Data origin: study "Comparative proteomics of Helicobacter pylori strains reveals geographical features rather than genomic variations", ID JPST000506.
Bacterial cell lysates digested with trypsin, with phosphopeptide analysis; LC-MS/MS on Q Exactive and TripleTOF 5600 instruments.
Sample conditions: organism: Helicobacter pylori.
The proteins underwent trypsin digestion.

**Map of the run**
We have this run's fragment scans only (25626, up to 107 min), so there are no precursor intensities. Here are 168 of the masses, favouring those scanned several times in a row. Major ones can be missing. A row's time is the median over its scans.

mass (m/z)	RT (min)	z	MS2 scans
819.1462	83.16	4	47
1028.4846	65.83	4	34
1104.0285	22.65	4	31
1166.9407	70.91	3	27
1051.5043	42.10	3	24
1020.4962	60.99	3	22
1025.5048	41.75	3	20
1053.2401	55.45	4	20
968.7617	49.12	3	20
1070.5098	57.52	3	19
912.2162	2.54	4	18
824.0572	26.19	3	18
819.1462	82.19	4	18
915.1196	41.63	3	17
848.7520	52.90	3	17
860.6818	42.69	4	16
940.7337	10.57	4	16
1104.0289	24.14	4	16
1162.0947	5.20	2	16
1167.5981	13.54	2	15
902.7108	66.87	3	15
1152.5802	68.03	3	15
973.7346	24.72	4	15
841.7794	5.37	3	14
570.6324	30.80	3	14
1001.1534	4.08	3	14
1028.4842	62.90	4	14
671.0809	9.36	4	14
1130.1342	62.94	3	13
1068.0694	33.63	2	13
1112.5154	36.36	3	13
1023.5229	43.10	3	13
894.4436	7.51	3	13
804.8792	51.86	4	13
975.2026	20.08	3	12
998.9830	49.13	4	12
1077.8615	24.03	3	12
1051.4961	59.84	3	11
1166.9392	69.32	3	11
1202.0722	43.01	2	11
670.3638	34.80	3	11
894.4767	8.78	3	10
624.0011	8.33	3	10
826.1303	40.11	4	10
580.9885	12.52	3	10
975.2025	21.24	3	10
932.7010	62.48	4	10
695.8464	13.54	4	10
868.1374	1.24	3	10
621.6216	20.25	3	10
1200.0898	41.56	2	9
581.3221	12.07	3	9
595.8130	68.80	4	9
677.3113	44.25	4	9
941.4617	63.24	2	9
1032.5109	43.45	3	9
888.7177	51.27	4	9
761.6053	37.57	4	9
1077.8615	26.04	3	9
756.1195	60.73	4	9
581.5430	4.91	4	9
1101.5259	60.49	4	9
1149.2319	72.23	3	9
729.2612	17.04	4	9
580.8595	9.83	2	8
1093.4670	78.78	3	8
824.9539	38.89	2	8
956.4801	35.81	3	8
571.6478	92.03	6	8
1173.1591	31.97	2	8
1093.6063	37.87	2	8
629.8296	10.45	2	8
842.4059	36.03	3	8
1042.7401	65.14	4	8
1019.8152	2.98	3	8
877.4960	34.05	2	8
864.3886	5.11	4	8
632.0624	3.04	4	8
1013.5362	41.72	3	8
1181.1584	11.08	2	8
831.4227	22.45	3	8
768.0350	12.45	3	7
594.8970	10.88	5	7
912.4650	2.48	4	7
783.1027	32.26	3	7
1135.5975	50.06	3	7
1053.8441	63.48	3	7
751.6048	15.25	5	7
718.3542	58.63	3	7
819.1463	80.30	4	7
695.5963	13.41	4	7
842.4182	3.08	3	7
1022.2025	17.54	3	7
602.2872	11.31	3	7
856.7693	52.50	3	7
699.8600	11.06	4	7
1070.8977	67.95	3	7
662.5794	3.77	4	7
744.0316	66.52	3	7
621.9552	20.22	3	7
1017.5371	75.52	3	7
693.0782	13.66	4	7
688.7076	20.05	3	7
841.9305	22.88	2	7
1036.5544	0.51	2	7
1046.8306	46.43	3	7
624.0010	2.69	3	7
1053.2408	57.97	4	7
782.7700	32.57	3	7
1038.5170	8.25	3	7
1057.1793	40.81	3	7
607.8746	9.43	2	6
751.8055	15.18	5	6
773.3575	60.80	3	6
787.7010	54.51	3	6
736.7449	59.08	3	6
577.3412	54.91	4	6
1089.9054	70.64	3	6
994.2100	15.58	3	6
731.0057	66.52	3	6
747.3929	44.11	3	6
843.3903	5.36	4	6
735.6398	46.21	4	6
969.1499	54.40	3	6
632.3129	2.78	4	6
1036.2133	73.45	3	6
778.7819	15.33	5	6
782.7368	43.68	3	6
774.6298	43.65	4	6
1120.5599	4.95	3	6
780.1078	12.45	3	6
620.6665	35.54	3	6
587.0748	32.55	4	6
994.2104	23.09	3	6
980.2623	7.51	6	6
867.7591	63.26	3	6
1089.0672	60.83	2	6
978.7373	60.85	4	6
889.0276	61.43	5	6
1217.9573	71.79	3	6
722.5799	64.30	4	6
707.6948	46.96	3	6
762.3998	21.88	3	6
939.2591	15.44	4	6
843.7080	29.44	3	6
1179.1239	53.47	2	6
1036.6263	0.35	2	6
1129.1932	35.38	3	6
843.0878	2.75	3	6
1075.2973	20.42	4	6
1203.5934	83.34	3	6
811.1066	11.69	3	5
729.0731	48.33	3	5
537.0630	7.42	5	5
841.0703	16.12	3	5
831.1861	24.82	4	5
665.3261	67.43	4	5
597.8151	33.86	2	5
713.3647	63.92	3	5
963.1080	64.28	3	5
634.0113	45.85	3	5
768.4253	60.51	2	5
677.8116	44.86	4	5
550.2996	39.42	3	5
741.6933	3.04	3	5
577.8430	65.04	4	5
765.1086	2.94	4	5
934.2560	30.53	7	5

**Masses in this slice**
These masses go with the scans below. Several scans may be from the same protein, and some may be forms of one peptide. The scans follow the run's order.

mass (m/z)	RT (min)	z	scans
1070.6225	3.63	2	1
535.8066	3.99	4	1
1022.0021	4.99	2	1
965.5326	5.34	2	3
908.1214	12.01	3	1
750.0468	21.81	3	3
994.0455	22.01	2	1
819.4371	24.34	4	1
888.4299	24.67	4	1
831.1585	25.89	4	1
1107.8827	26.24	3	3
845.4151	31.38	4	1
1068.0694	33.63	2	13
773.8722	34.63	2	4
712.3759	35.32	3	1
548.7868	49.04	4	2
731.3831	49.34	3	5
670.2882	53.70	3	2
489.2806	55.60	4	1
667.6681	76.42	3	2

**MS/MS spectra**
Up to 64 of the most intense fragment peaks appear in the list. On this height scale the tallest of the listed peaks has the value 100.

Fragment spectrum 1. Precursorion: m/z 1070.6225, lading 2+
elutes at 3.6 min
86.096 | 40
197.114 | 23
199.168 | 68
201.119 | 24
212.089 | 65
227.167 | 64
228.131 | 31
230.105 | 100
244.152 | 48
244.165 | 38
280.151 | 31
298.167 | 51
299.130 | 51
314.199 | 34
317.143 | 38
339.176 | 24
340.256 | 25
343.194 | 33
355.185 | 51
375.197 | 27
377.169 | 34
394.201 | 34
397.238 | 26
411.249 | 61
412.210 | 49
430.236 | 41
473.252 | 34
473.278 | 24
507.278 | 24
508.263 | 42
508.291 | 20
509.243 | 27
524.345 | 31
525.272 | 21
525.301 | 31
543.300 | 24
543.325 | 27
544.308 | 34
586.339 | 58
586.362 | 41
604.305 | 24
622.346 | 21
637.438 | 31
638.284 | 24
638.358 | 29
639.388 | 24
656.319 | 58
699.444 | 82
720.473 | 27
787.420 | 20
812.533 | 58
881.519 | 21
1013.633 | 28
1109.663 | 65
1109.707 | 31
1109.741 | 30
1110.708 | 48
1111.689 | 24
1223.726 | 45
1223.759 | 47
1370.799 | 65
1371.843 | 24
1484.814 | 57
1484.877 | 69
First choice: ILSTQINFNPSLLLLTQPK (prob. 90%)
Source protein: IS701 family transposase (BB451_07505, A0AB73QNB7)
Assigned peaks:
86.10 → immonium L/I
244.17 → y2
397.24 → b4-H2O
473.28 → y4
525.30 → b5-H2O
543.33 → b5
586.36 → y5
639.39 → b6-NH3
699.44 → y6
812.53 → y7
1109.71 → y10
1223.73 → y11
1370.80 → y12
1484.88 → y13

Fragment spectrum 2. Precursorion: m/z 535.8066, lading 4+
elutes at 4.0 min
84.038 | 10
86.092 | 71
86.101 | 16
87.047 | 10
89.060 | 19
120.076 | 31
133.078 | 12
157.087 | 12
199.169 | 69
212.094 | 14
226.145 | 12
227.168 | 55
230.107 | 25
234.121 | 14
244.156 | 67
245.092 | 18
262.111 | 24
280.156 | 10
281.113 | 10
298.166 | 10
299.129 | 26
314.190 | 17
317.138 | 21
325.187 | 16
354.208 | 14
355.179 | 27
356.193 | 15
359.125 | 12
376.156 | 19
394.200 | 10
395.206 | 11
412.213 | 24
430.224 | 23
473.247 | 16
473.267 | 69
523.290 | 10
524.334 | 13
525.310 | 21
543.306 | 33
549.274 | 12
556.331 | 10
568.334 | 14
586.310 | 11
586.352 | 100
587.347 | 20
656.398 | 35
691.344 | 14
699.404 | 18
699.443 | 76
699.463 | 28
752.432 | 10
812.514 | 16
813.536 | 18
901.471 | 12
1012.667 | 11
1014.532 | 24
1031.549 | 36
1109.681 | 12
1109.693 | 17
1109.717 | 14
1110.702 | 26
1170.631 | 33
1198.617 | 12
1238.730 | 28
Same neutral mass as scan 1, at another charge and at about the same time. Shared peaks include scan 1's y4, y5, y6 and y10.
First choice: ILSTQINFNPSLLLLTQPK (prob. 90%)
Source protein: IS701 family transposase (BB451_07505, A0AB73QNB7)
Assigned peaks:
356.19 → internal QIN
430.22 → internal LSTQ
473.27 → y4
525.31 → b5-H2O
543.31 → b5
586.35 → y5
656.40 → b6
699.44 → y6
752.43 → b7-H2O
812.51 → y7
1014.53 → b9-NH3
1031.55 → b9
1109.69 → y10
1198.62 → b11-NH3

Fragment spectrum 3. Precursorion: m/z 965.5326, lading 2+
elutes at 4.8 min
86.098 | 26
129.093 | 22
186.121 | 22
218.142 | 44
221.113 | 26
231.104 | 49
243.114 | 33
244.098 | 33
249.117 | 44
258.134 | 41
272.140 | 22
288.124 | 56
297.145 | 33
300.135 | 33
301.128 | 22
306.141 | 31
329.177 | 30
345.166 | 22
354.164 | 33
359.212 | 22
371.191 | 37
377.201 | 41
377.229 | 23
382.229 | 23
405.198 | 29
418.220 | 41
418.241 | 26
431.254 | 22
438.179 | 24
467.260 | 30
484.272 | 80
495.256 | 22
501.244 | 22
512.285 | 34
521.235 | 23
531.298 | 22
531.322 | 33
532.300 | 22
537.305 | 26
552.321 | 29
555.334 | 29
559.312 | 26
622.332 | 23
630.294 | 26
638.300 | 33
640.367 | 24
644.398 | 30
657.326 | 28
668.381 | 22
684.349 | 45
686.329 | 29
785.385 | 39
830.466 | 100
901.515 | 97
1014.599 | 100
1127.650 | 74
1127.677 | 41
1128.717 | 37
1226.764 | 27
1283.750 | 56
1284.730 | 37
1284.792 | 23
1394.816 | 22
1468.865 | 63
First choice: FTGVGGQGVLLAGEILAEAK (prob. 90%)
Source protein: 2-oxoglutarate-acceptor oxidoreductase subunitOorC (HPATCC43504_00788, A0AAD1DCR5)
Assigned peaks:
86.10 → immonium L/I
300.14 → internal GGQG
306.14 → b3
329.18 → y3-H2O
418.24 → y4
501.24 → b6-H2O
531.32 → y5
555.33 → y11-H2O^2
630.29 → b7-NH3
644.40 → y6
686.33 → b8-H2O
785.39 → b9-H2O
830.47 → y8
901.52 → y9
1014.60 → y10
1127.68 → y11
1226.76 → y12
1283.75 → y13
1394.82 → y14-NH3
1468.87 → y15

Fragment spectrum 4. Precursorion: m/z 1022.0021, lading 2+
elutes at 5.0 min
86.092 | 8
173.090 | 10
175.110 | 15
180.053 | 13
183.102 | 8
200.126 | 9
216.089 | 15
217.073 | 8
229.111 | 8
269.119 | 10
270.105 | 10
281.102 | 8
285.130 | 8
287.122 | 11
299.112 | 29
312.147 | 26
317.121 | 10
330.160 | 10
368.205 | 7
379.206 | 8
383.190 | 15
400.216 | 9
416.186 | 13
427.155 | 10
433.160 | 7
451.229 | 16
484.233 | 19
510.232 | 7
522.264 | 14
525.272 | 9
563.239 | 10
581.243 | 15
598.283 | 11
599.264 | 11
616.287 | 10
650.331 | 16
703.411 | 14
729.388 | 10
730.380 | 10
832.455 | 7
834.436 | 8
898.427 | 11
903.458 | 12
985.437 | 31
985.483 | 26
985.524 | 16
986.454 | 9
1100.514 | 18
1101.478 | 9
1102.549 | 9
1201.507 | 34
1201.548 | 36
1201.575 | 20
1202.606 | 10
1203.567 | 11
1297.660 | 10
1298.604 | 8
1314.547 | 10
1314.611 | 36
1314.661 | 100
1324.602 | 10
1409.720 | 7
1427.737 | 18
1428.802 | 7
First choice: LDTATNILTDSFTQAFER (prob. 99%)
Source protein: a variant or close relative of type I site-specific deoxyribonuclease (B0X56_08245, A0ABD6QV69)
Assigned peaks:
330.16 → b3
383.19 → b4-H2O
400.22 → internal ATNI
451.23 → y3
484.23 → b5-H2O
522.26 → y4
598.28 → b6-H2O
599.26 → b6-NH3
616.29 → b6
650.33 → y5
729.39 → b7
898.43 → y7
985.48 → y8
1100.51 → y9
1201.55 → y10
1314.61 → y11
1409.72 → y12-H2O
1427.74 → y12

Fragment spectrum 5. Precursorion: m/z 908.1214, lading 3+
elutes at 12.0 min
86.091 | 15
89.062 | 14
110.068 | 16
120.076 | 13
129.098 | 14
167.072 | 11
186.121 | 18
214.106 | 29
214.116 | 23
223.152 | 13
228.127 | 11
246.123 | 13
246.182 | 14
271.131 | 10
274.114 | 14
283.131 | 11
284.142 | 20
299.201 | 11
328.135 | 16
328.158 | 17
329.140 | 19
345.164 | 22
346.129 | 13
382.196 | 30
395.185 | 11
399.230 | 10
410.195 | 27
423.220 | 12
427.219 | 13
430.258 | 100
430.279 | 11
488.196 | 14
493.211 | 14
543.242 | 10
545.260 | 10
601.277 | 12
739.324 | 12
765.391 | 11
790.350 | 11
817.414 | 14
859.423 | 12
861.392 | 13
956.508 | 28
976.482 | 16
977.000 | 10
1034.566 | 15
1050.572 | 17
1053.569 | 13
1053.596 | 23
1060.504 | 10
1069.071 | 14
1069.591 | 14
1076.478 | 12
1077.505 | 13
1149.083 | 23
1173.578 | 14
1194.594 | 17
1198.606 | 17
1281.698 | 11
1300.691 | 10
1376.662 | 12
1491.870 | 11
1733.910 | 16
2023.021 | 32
First choice: GGVNVC(cam)LASMLTGYHIEFETIPSVK (prob. 90%)
Source protein: Transcription termination/antitermination protein NusA (nusA, P55977)
Assigned peaks:
110.07 → immonium H
186.12 → a3
214.12 → b3
246.18 → y2
328.16 → b4
399.23 → a5
410.20 → b5-NH3
427.22 → b5
430.26 → y4
976.48 → y17^2
1281.70 → y11-H2O
1733.91 → y15
2023.02 → y18

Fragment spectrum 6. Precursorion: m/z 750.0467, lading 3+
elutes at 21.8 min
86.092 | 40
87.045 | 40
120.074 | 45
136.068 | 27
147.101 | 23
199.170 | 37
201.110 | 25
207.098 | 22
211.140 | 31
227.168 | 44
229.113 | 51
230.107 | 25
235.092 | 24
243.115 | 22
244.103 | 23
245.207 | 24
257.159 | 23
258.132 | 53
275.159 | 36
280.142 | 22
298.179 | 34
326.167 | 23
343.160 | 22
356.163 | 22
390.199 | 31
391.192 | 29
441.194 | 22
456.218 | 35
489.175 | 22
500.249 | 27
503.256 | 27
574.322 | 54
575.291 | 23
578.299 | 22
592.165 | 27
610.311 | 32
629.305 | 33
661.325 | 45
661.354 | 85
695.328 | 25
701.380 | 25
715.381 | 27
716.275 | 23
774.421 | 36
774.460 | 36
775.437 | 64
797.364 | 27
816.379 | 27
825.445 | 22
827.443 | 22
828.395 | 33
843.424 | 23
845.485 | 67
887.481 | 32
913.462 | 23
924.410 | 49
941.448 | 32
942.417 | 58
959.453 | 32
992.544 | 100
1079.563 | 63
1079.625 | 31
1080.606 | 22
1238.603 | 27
First choice: IIDNSSNQSPISFALSALDQK (prob. 90%)
Source protein: Flagellar hook-associated protein FlgL (flgL, A0ABD7CBN3)
Assigned peaks:
298.18 → internal SPI
343.16 → internal IDN
390.20 → y3
574.32 → y5
661.35 → y6
774.42 → y7
845.49 → y8
941.45 → b9-H2O
942.42 → b9-NH3
959.45 → b9
992.54 → y9
1079.56 → y10
1238.60 → b12-H2O

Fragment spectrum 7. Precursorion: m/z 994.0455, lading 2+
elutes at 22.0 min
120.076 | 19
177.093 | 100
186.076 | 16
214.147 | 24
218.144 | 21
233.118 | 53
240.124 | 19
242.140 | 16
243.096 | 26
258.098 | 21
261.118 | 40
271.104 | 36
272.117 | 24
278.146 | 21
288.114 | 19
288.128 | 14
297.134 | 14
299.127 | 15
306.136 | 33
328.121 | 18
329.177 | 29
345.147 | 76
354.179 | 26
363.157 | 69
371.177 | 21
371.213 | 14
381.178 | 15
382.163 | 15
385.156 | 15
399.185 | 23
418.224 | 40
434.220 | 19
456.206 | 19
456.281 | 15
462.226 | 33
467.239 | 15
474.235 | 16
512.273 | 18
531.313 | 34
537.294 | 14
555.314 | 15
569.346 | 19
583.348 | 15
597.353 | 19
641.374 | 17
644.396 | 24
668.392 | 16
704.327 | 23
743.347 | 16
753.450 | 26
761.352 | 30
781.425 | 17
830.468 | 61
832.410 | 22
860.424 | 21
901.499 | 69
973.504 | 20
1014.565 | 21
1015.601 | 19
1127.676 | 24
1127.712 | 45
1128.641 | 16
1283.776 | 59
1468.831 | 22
Relative to scan 3, this peptide measures about 57.03 Da heavier. The peaks in common include scan 3's y5, y6, y8, y9, y11 and y13.
First choice: (cam)-FTGVGGQGVLLAGEILAEAK (prob. 70%)
Source protein: 2-oxoglutarate-acceptor oxidoreductase subunitOorC (HPATCC43504_00788, A0AAD1DCR5), if the peptide is right
Assigned peaks:
278.15 → a2
329.18 → y3-H2O
418.22 → y4
462.23 → b4
531.31 → y5
644.40 → y6
704.33 → b7
743.35 → b8-H2O
761.35 → b8
830.47 → y8
860.42 → b9
901.50 → y9
973.50 → b10
1014.57 → y10
1127.68 → y11
1283.78 → y13
1468.83 → y15

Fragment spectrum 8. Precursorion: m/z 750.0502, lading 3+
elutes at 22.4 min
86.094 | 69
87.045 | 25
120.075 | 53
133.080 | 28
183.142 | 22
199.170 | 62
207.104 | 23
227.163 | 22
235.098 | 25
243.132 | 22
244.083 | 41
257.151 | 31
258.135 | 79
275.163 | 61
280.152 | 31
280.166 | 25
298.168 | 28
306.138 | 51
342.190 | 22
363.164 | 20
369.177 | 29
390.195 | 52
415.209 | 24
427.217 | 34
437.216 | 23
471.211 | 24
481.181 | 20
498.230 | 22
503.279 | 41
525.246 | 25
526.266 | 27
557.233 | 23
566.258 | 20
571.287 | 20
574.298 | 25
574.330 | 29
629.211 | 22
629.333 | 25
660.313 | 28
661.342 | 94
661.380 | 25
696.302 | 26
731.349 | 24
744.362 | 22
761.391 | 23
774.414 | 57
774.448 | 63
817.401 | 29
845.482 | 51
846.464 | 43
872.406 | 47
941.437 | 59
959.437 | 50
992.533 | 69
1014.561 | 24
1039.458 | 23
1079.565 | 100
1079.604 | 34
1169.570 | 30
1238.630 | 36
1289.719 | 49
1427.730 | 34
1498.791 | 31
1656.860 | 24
Same precursor as scan 6. Shared peaks include scan 6's b9, y3, y6, y8, y9 and y10.
First choice: IIDNSSNQSPISFALSALDQK (prob. 99%)
Source protein: Flagellar hook-associated protein FlgL (flgL, A0ABD7CBN3)
Assigned peaks:
86.09 → immonium L/I
390.20 → y3
503.28 → y4
661.34 → y6
744.36 → b7
774.45 → y7
845.48 → y8
872.41 → b8
941.44 → b9-H2O
959.44 → b9
992.53 → y9
1039.46 → b10-NH3
1079.57 → y10
1169.57 → b11
1289.72 → y12

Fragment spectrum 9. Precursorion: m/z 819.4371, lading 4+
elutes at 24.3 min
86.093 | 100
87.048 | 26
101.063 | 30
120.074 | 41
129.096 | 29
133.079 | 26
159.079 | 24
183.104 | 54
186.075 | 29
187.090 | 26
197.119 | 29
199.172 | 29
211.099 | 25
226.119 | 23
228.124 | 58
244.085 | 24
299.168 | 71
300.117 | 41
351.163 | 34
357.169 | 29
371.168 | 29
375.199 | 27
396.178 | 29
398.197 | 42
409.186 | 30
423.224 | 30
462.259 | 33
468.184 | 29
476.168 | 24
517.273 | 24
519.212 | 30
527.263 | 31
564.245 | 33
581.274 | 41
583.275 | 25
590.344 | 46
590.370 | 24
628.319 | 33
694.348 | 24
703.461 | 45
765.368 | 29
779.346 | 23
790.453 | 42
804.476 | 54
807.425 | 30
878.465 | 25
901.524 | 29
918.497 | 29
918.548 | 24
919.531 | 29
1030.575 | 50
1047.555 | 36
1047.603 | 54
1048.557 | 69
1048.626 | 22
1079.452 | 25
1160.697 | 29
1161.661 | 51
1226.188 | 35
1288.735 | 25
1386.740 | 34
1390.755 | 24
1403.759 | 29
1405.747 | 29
First choice: LNANNALIIDKPSVNFFDQLENTITSVRK (prob. 60%)
Source protein: Flagellar hook-associated protein FlgL (flgL, A0ABD7CBN3), if the peptide is right
Assigned peaks:
527.26 → b5
581.27 → b6-NH3
590.37 → y5
694.35 → b7-NH3
703.46 → y6
901.52 → y8-NH3
918.55 → y8
1030.58 → y9-NH3
1047.60 → y9
1288.74 → y11
1386.74 → y12-NH3
1403.76 → y12

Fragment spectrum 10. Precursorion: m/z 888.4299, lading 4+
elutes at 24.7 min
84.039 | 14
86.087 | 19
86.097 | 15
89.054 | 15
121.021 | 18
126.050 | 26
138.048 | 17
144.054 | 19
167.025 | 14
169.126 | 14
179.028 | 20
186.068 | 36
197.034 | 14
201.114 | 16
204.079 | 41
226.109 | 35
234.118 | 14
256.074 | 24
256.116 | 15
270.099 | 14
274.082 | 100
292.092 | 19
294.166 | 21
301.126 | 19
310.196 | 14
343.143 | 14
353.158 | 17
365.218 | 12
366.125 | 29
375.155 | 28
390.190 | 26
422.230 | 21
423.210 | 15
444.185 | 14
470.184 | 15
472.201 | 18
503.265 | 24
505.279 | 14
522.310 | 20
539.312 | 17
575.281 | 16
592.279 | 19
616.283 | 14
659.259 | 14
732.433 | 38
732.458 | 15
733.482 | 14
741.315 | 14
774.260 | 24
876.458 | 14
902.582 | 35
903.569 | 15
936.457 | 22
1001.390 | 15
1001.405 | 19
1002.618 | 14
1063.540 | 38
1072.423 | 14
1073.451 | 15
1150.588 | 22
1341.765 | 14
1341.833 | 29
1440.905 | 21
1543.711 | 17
First choice: YHGN(deam)GEDLNALISSDNLVPYNISGQDLFLGADK (prob. 55%)
Source protein: Flagellar hook-associated protein FlgL (flgL, A0ABD7CBN3), if the peptide is right
Assigned peaks:
86.10 → immonium L/I
301.13 → b2
390.19 → y4
444.19 → b8^2
774.26 → b7
1001.39 → b9
1063.54 → y10
1072.42 → b10
1150.59 → y11

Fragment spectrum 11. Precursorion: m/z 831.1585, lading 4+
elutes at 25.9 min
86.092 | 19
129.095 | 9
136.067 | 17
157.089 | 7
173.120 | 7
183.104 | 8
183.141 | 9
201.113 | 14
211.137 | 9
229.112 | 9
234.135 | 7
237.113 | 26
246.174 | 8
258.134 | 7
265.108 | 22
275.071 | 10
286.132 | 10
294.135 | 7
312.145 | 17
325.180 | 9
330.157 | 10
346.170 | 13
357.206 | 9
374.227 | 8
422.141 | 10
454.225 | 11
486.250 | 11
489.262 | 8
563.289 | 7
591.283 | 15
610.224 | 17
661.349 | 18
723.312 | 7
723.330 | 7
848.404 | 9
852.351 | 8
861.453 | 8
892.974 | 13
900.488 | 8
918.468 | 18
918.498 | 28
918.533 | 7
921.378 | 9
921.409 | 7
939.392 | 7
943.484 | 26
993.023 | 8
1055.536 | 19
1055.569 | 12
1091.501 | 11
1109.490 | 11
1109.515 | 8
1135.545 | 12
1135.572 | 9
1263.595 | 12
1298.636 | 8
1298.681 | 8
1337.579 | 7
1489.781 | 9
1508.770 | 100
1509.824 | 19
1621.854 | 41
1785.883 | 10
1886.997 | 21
First choice: STC(cam)NFLESLGVEVTYLPINEHGSITADQVK (prob. 99%)
Source protein: Cysteine desulfurase IscS (iscS, Q9ZML2)
Assigned peaks:
454.23 → internal PINE
489.26 → y4
591.28 → internal PINEH
610.22 → b5
661.35 → y6
723.31 → b6
852.35 → b7
861.45 → y8
892.97 → y16^2
900.49 → y9-H2O
918.50 → y9
921.38 → b8-H2O
939.39 → b8
943.48 → y17^2
993.02 → y18^2
1055.54 → y10
1091.50 → b10-H2O
1109.49 → b10
1135.57 → y21^2
1298.64 → y12
1337.58 → b12
1508.77 → y14
1621.85 → y15

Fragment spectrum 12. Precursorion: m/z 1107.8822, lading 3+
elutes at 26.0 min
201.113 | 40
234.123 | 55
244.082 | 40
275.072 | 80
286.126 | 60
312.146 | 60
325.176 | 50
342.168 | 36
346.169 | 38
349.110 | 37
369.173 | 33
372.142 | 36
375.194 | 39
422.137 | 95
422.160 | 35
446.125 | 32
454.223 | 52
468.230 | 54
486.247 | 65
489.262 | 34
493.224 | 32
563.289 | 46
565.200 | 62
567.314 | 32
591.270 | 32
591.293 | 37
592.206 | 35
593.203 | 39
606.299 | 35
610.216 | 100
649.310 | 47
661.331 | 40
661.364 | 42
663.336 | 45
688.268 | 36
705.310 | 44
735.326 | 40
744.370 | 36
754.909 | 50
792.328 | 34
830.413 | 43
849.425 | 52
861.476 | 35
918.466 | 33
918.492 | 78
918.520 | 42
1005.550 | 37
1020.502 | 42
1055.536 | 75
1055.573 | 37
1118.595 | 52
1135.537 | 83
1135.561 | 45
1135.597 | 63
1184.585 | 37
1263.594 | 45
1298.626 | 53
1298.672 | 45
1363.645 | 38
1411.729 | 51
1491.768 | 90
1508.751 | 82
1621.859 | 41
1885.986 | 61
Same neutral mass as scan 11, at another charge and at about the same time. Recurring here: that scan's y4, y6, y9, y10, y12, y14, y15 and y21^2.
First choice: STC(cam)NFLESLGVEVTYLPINEHGSITADQVK (prob. 90%)
Source protein: Cysteine desulfurase IscS (iscS, Q9ZML2)
Assigned peaks:
446.13 → b4-NH3
489.26 → y4
591.29 → internal PINEH
593.20 → b5-NH3
661.36 → y6
705.31 → b6-H2O
861.48 → y8
918.49 → y9
1055.54 → y10
1135.60 → y21^2
1184.59 → y11
1298.63 → y12
1411.73 → y13
1491.77 → y14-NH3
1508.75 → y14
1621.86 → y15
1885.99 → y17

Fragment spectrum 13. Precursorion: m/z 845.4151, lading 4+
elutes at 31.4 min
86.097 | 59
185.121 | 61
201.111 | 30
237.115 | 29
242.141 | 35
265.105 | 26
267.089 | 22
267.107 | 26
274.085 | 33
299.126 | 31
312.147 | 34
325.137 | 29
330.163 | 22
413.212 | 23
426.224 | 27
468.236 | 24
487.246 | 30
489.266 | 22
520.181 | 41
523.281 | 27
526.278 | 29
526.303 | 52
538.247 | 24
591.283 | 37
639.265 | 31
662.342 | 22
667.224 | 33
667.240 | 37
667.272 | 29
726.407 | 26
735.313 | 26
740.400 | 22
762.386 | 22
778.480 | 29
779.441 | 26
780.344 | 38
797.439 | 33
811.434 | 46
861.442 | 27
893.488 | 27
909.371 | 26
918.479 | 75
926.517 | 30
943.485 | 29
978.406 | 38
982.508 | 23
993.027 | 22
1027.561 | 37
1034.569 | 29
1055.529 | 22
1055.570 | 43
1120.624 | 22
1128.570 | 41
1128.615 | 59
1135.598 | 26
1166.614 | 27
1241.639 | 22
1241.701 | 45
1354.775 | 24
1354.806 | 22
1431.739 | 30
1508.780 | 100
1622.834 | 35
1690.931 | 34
First choice: (cam)-STC(cam)NFLESLGVEVTYLPINEHGSITADQVK (prob. 40%)
Source protein: Cysteine desulfurase IscS (iscS, Q9ZML2), if the peptide is right
Assigned peaks:
86.10 → immonium L/I
330.16 → internal LES
489.27 → y4
520.18 → b4
662.34 → y18^3
667.24 → b5
780.34 → b6
811.43 → y15^2
909.37 → b7
918.48 → y9
943.49 → y17^2
978.41 → b8-H2O
993.03 → y18^2
1055.53 → y10
1135.60 → y21^2
1508.78 → y14

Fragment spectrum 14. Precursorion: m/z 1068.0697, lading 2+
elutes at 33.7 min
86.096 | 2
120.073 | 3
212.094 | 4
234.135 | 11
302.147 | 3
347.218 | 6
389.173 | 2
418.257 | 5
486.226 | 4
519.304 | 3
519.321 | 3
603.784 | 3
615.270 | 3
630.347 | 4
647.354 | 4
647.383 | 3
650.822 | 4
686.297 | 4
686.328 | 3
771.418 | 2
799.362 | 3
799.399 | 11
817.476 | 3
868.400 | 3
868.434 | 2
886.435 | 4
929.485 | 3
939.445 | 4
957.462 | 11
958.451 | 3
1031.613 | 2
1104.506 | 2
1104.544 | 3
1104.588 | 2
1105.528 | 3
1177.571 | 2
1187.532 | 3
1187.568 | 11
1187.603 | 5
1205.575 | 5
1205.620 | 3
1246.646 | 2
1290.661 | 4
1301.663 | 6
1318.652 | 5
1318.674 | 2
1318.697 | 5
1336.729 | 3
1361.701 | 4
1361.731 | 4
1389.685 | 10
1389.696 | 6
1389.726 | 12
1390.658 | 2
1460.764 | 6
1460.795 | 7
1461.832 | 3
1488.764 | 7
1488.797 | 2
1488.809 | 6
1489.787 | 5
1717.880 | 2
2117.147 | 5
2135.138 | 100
First choice: REAEEAISAFTLAVQTALSK (prob. 99%)
Source protein: DNA-binding protein HU (EGW01_05650, A0A2T6W2C3)
Assigned peaks:
86.10 → immonium L/I
486.23 → b4
519.32 → y5
615.27 → b5
630.35 → y6-NH3
647.38 → y6
650.82 → b12-H2O^2
686.30 → b6
799.40 → b7
817.48 → y8
868.40 → b8-H2O
886.44 → b8
939.45 → b9-H2O
957.46 → b9
1031.61 → y10
1104.54 → b10
1187.57 → b11-H2O
1205.58 → b11
1290.66 → a12
1301.66 → b12-NH3
1318.67 → b12
1336.73 → y13
1361.70 → a13
1389.70 → b13
1460.76 → a14
1488.76 → b14
1717.88 → b16
2135.14 → p

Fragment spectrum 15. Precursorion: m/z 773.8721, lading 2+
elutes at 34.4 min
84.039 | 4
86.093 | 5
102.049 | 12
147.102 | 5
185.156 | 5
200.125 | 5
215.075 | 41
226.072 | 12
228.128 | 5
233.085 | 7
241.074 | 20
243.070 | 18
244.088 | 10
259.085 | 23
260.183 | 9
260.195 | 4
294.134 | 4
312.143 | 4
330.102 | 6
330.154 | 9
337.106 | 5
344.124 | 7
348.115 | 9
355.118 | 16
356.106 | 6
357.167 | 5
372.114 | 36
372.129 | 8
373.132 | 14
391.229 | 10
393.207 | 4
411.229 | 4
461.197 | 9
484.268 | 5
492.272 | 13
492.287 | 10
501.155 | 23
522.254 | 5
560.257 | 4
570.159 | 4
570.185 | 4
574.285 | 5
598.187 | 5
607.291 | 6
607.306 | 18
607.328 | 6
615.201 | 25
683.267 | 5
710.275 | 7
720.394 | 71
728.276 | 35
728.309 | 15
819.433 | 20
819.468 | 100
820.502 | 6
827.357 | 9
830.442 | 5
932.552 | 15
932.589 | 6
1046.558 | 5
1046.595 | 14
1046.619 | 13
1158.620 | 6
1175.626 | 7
First choice: C(pyrocam)VEENIVLDTMLK (prob. 70%)
Source protein: 2-oxoglutarate-acceptor oxidoreductase subunitOorC (HPATCC43504_00788, A0AAD1DCR5), if the peptide is right
Assigned peaks:
260.20 → y2
344.12 → a3
372.13 → b3
373.13 → internal EEN
492.29 → y4
501.16 → b4
598.19 → b5-NH3
607.31 → y5
615.20 → b5
710.28 → b6-H2O
720.39 → y6
819.47 → y7
827.36 → b7
932.55 → y8
1046.60 → y9
1158.62 → y10-NH3
1175.63 → y10

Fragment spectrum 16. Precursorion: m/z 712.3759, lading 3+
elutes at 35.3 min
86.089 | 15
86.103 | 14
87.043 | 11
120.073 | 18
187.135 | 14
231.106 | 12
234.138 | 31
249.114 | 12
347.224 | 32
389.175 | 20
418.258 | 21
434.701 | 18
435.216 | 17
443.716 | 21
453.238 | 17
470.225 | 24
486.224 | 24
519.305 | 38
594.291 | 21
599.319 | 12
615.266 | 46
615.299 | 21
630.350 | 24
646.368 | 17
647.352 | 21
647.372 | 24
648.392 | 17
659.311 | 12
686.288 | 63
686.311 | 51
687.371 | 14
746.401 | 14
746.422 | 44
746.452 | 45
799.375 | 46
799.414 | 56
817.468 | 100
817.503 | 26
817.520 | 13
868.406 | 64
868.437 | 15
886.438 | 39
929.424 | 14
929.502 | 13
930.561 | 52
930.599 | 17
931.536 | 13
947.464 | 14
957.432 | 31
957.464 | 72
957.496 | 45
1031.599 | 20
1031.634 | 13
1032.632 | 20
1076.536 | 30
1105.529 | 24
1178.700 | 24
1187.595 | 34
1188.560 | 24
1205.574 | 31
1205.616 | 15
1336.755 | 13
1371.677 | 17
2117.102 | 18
Same neutral mass as scan 14, in a different charge state, but 2 min later. Recurring here: scan 14's b6, b8, b9, b11, y6, y8, y10 and y13.
First choice: REAEEAISAFTLAVQTALSK (prob. 99%)
Source protein: DNA-binding protein HU (EGW01_05650, A0A2T6W2C3)
Assigned peaks:
347.22 → y3
418.26 → y4
443.72 → b8^2
470.23 → b9-H2O^2
486.22 → b4
519.31 → y5
594.29 → b11-H2O^2
615.27 → b5
630.35 → y6-NH3
647.37 → y6
686.31 → b6
746.45 → y7
817.47 → y8
868.41 → b8-H2O
886.44 → b8
930.56 → y9
957.46 → b9
1031.60 → y10
1178.70 → y11
1188.56 → b11-NH3
1205.57 → b11
1336.76 → y13
1371.68 → b13-H2O

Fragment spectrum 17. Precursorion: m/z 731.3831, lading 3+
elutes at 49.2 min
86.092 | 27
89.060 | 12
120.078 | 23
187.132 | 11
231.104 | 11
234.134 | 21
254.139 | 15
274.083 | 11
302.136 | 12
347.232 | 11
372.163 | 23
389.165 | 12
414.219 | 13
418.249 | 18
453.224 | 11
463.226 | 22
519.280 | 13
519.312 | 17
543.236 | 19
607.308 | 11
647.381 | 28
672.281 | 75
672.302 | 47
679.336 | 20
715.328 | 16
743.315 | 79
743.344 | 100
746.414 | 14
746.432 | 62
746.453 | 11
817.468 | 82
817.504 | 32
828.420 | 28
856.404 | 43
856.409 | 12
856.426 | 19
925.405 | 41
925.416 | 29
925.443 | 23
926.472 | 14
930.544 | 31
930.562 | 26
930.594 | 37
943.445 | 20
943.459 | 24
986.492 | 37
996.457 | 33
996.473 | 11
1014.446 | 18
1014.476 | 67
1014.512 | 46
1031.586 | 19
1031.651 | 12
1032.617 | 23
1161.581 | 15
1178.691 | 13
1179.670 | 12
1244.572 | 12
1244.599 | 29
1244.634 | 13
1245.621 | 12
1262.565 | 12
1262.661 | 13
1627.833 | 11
First choice: (cam)-REAEEAISAFTLAVQTALSK (prob. 35%); RE(cam)AEEAISAFTLAVQTALSK (prob. 10%); REAEE(cam)AISAFTLAVQTALSK (prob. 10%); REAE(cam)EAISAFTLAVQTALSK (prob. 10%)
The peaks do not settle the modification site.
Source protein: DNA-binding protein HU (EGW01_05650, A0A2T6W2C3), if the peptide is right
Assigned peaks for the first candidate:
347.23 → y3
372.16 → b6^2
463.23 → b8-H2O^2
519.31 → y5
647.38 → y6
672.30 → b5
679.34 → b12-H2O^2
743.34 → b6
746.43 → y7
817.47 → y8
828.42 → b15-H2O^2
856.41 → b7
925.44 → b8-H2O
930.56 → y9
943.45 → b8
986.49 → a9
996.47 → b9-H2O
1014.48 → b9
1014.51 → b19-H2O^2
1178.69 → y11
1244.60 → b11-H2O

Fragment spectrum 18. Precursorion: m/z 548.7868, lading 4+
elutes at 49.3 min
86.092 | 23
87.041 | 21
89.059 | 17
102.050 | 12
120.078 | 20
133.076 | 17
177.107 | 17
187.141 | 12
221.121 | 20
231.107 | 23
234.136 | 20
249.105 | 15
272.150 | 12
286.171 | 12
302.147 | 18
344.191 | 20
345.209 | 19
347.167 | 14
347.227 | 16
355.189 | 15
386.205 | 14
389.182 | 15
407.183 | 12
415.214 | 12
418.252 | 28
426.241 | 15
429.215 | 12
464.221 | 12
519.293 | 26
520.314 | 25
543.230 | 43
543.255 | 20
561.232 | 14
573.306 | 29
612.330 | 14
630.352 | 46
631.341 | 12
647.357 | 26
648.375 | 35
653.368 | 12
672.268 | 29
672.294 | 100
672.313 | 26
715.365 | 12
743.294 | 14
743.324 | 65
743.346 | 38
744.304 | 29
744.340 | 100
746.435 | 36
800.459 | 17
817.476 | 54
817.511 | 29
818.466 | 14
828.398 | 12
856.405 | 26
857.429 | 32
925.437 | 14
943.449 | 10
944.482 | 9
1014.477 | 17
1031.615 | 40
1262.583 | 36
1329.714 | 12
First choice: (cam)-REAEEAISAFTLAVQTALSK (prob. 45%); RE(cam)AEEAISAFTLAVQTALSK (prob. 10%); REAE(cam)EAISAFTLAVQTALSK (prob. 10%)
The peaks do not settle the modification site.
Source protein: DNA-binding protein HU (EGW01_05650, A0A2T6W2C3), if the peptide is right
Assigned peaks for the first candidate:
120.08 → immonium F
347.23 → y3
386.21 → a3
543.26 → b4
630.35 → y6-NH3
647.36 → y6
672.29 → b5
715.37 → b13-NH3^2
743.32 → b6
746.44 → y7
800.46 → y8-NH3
817.48 → y8
856.41 → b7
925.44 → b8-H2O
943.45 → b8
1014.48 → b9
1031.62 → y10
1262.58 → b11

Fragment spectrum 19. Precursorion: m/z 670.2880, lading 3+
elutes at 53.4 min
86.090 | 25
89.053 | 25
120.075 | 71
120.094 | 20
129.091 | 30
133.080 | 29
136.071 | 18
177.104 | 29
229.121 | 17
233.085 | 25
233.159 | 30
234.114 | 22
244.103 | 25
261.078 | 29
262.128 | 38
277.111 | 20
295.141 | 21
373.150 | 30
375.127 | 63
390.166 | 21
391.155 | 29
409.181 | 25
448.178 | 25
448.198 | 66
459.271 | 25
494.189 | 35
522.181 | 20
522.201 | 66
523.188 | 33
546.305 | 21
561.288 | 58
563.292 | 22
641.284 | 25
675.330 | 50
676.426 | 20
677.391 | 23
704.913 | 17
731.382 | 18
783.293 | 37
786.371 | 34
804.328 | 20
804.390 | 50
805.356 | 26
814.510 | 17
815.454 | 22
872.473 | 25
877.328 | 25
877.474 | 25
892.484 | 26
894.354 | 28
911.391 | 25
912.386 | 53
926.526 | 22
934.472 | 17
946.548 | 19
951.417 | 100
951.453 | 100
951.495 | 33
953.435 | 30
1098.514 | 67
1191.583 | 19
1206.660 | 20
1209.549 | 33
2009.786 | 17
First choice: MENFFNQFFENIGEDK (prob. 90%)
Source protein: GTP cyclohydrolase 1 (folE, A0AB37UZM5)
Assigned peaks:
375.13 → b3
448.20 → y4
522.20 → b4
561.29 → y5
675.33 → y6
786.37 → y7-H2O
894.35 → b7-NH3
951.45 → y8
1098.51 → y9
1209.55 → y10-NH3

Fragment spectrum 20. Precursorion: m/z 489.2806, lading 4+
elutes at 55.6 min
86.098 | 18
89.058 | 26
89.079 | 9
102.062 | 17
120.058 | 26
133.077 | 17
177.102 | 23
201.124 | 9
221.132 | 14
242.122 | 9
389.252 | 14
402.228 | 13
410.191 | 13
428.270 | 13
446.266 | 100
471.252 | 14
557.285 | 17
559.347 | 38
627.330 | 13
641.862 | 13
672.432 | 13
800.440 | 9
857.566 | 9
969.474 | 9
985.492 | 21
First choice: AKLEDLSNNIAILIGTLR (prob. 90%)
Source protein: Apolipoprotein N-acyltransferase (F7218_00230, A0A7K1NY39)
Assigned peaks:
86.10 → immonium L/I
389.25 → y3
428.27 → y4-H2O
446.27 → y4
557.29 → b5
559.35 → y5
641.86 → b12^2
672.43 → y6
985.49 → b9

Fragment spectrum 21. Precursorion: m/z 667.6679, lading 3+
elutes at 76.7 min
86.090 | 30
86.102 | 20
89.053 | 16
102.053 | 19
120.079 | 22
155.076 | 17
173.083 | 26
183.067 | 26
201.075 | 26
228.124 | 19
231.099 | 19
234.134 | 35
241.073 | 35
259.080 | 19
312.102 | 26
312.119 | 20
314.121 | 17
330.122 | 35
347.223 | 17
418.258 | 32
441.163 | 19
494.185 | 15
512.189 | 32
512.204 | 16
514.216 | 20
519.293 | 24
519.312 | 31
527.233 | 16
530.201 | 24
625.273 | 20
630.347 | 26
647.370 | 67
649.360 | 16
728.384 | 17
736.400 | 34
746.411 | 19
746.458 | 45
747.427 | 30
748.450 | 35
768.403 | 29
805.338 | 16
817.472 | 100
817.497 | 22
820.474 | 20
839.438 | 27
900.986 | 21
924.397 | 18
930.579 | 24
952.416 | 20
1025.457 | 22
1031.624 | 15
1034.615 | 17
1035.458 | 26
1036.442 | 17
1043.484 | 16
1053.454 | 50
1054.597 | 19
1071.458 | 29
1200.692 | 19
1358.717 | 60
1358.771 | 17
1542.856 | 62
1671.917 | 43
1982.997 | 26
First choice: unassigned

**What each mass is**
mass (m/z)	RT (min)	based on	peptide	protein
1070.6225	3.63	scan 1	ILSTQINFNPSLLLLTQPK	IS701 family transposase (A0AB73QNB7)
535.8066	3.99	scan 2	ILSTQINFNPSLLLLTQPK	IS701 family transposase (A0AB73QNB7)
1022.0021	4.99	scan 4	LDTATNILTDSFTQAFER	a variant or close relative of type I site-specific deoxyribonuclease (A0ABD6QV69)
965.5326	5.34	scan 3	FTGVGGQGVLLAGEILAEAK	2-oxoglutarate-acceptor oxidoreductase subunitOorC (A0AAD1DCR5)
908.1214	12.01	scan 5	GGVNVC(cam)LASMLTGYHIEFETIPSVK	nusA
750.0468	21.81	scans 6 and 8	IIDNSSNQSPISFALSALDQK	flgL
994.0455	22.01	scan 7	(cam)-FTGVGGQGVLLAGEILAEAK (uncertain)	2-oxoglutarate-acceptor oxidoreductase subunitOorC (A0AAD1DCR5), if the peptide is right
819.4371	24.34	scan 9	LNANNALIIDKPSVNFFDQLENTITSVRK (uncertain)	flgL, if the peptide is right
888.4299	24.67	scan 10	YHGN(deam)GEDLNALISSDNLVPYNISGQDLFLGADK (uncertain)	flgL, if the peptide is right
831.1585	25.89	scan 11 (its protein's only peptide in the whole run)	STC(cam)NFLESLGVEVTYLPINEHGSITADQVK	iscS (rests on one peptide)
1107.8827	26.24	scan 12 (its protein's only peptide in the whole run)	STC(cam)NFLESLGVEVTYLPINEHGSITADQVK	iscS (rests on one peptide)
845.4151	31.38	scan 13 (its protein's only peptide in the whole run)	(cam)-STC(cam)NFLESLGVEVTYLPINEHGSITADQVK (only a guess)	iscS, if the peptide is right (rests on one peptide)
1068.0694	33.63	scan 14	REAEEAISAFTLAVQTALSK	DNA-binding protein HU (A0A2T6W2C3)
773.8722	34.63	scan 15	C(pyrocam)VEENIVLDTMLK (uncertain)	2-oxoglutarate-acceptor oxidoreductase subunitOorC (A0AAD1DCR5), if the peptide is right
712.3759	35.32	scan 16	REAEEAISAFTLAVQTALSK	DNA-binding protein HU (A0A2T6W2C3)
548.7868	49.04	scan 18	(cam)-REAEEAISAFTLAVQTALSK (only a guess)	DNA-binding protein HU (A0A2T6W2C3), if the peptide is right
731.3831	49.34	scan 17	(cam)-REAEEAISAFTLAVQTALSK (only a guess)	DNA-binding protein HU (A0A2T6W2C3), if the peptide is right
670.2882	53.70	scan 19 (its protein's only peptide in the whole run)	MENFFNQFFENIGEDK	folE (rests on one peptide)
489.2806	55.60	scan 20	AKLEDLSNNIAILIGTLR	Apolipoprotein N-acyltransferase (A0A7K1NY39)
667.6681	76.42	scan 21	not assigned	-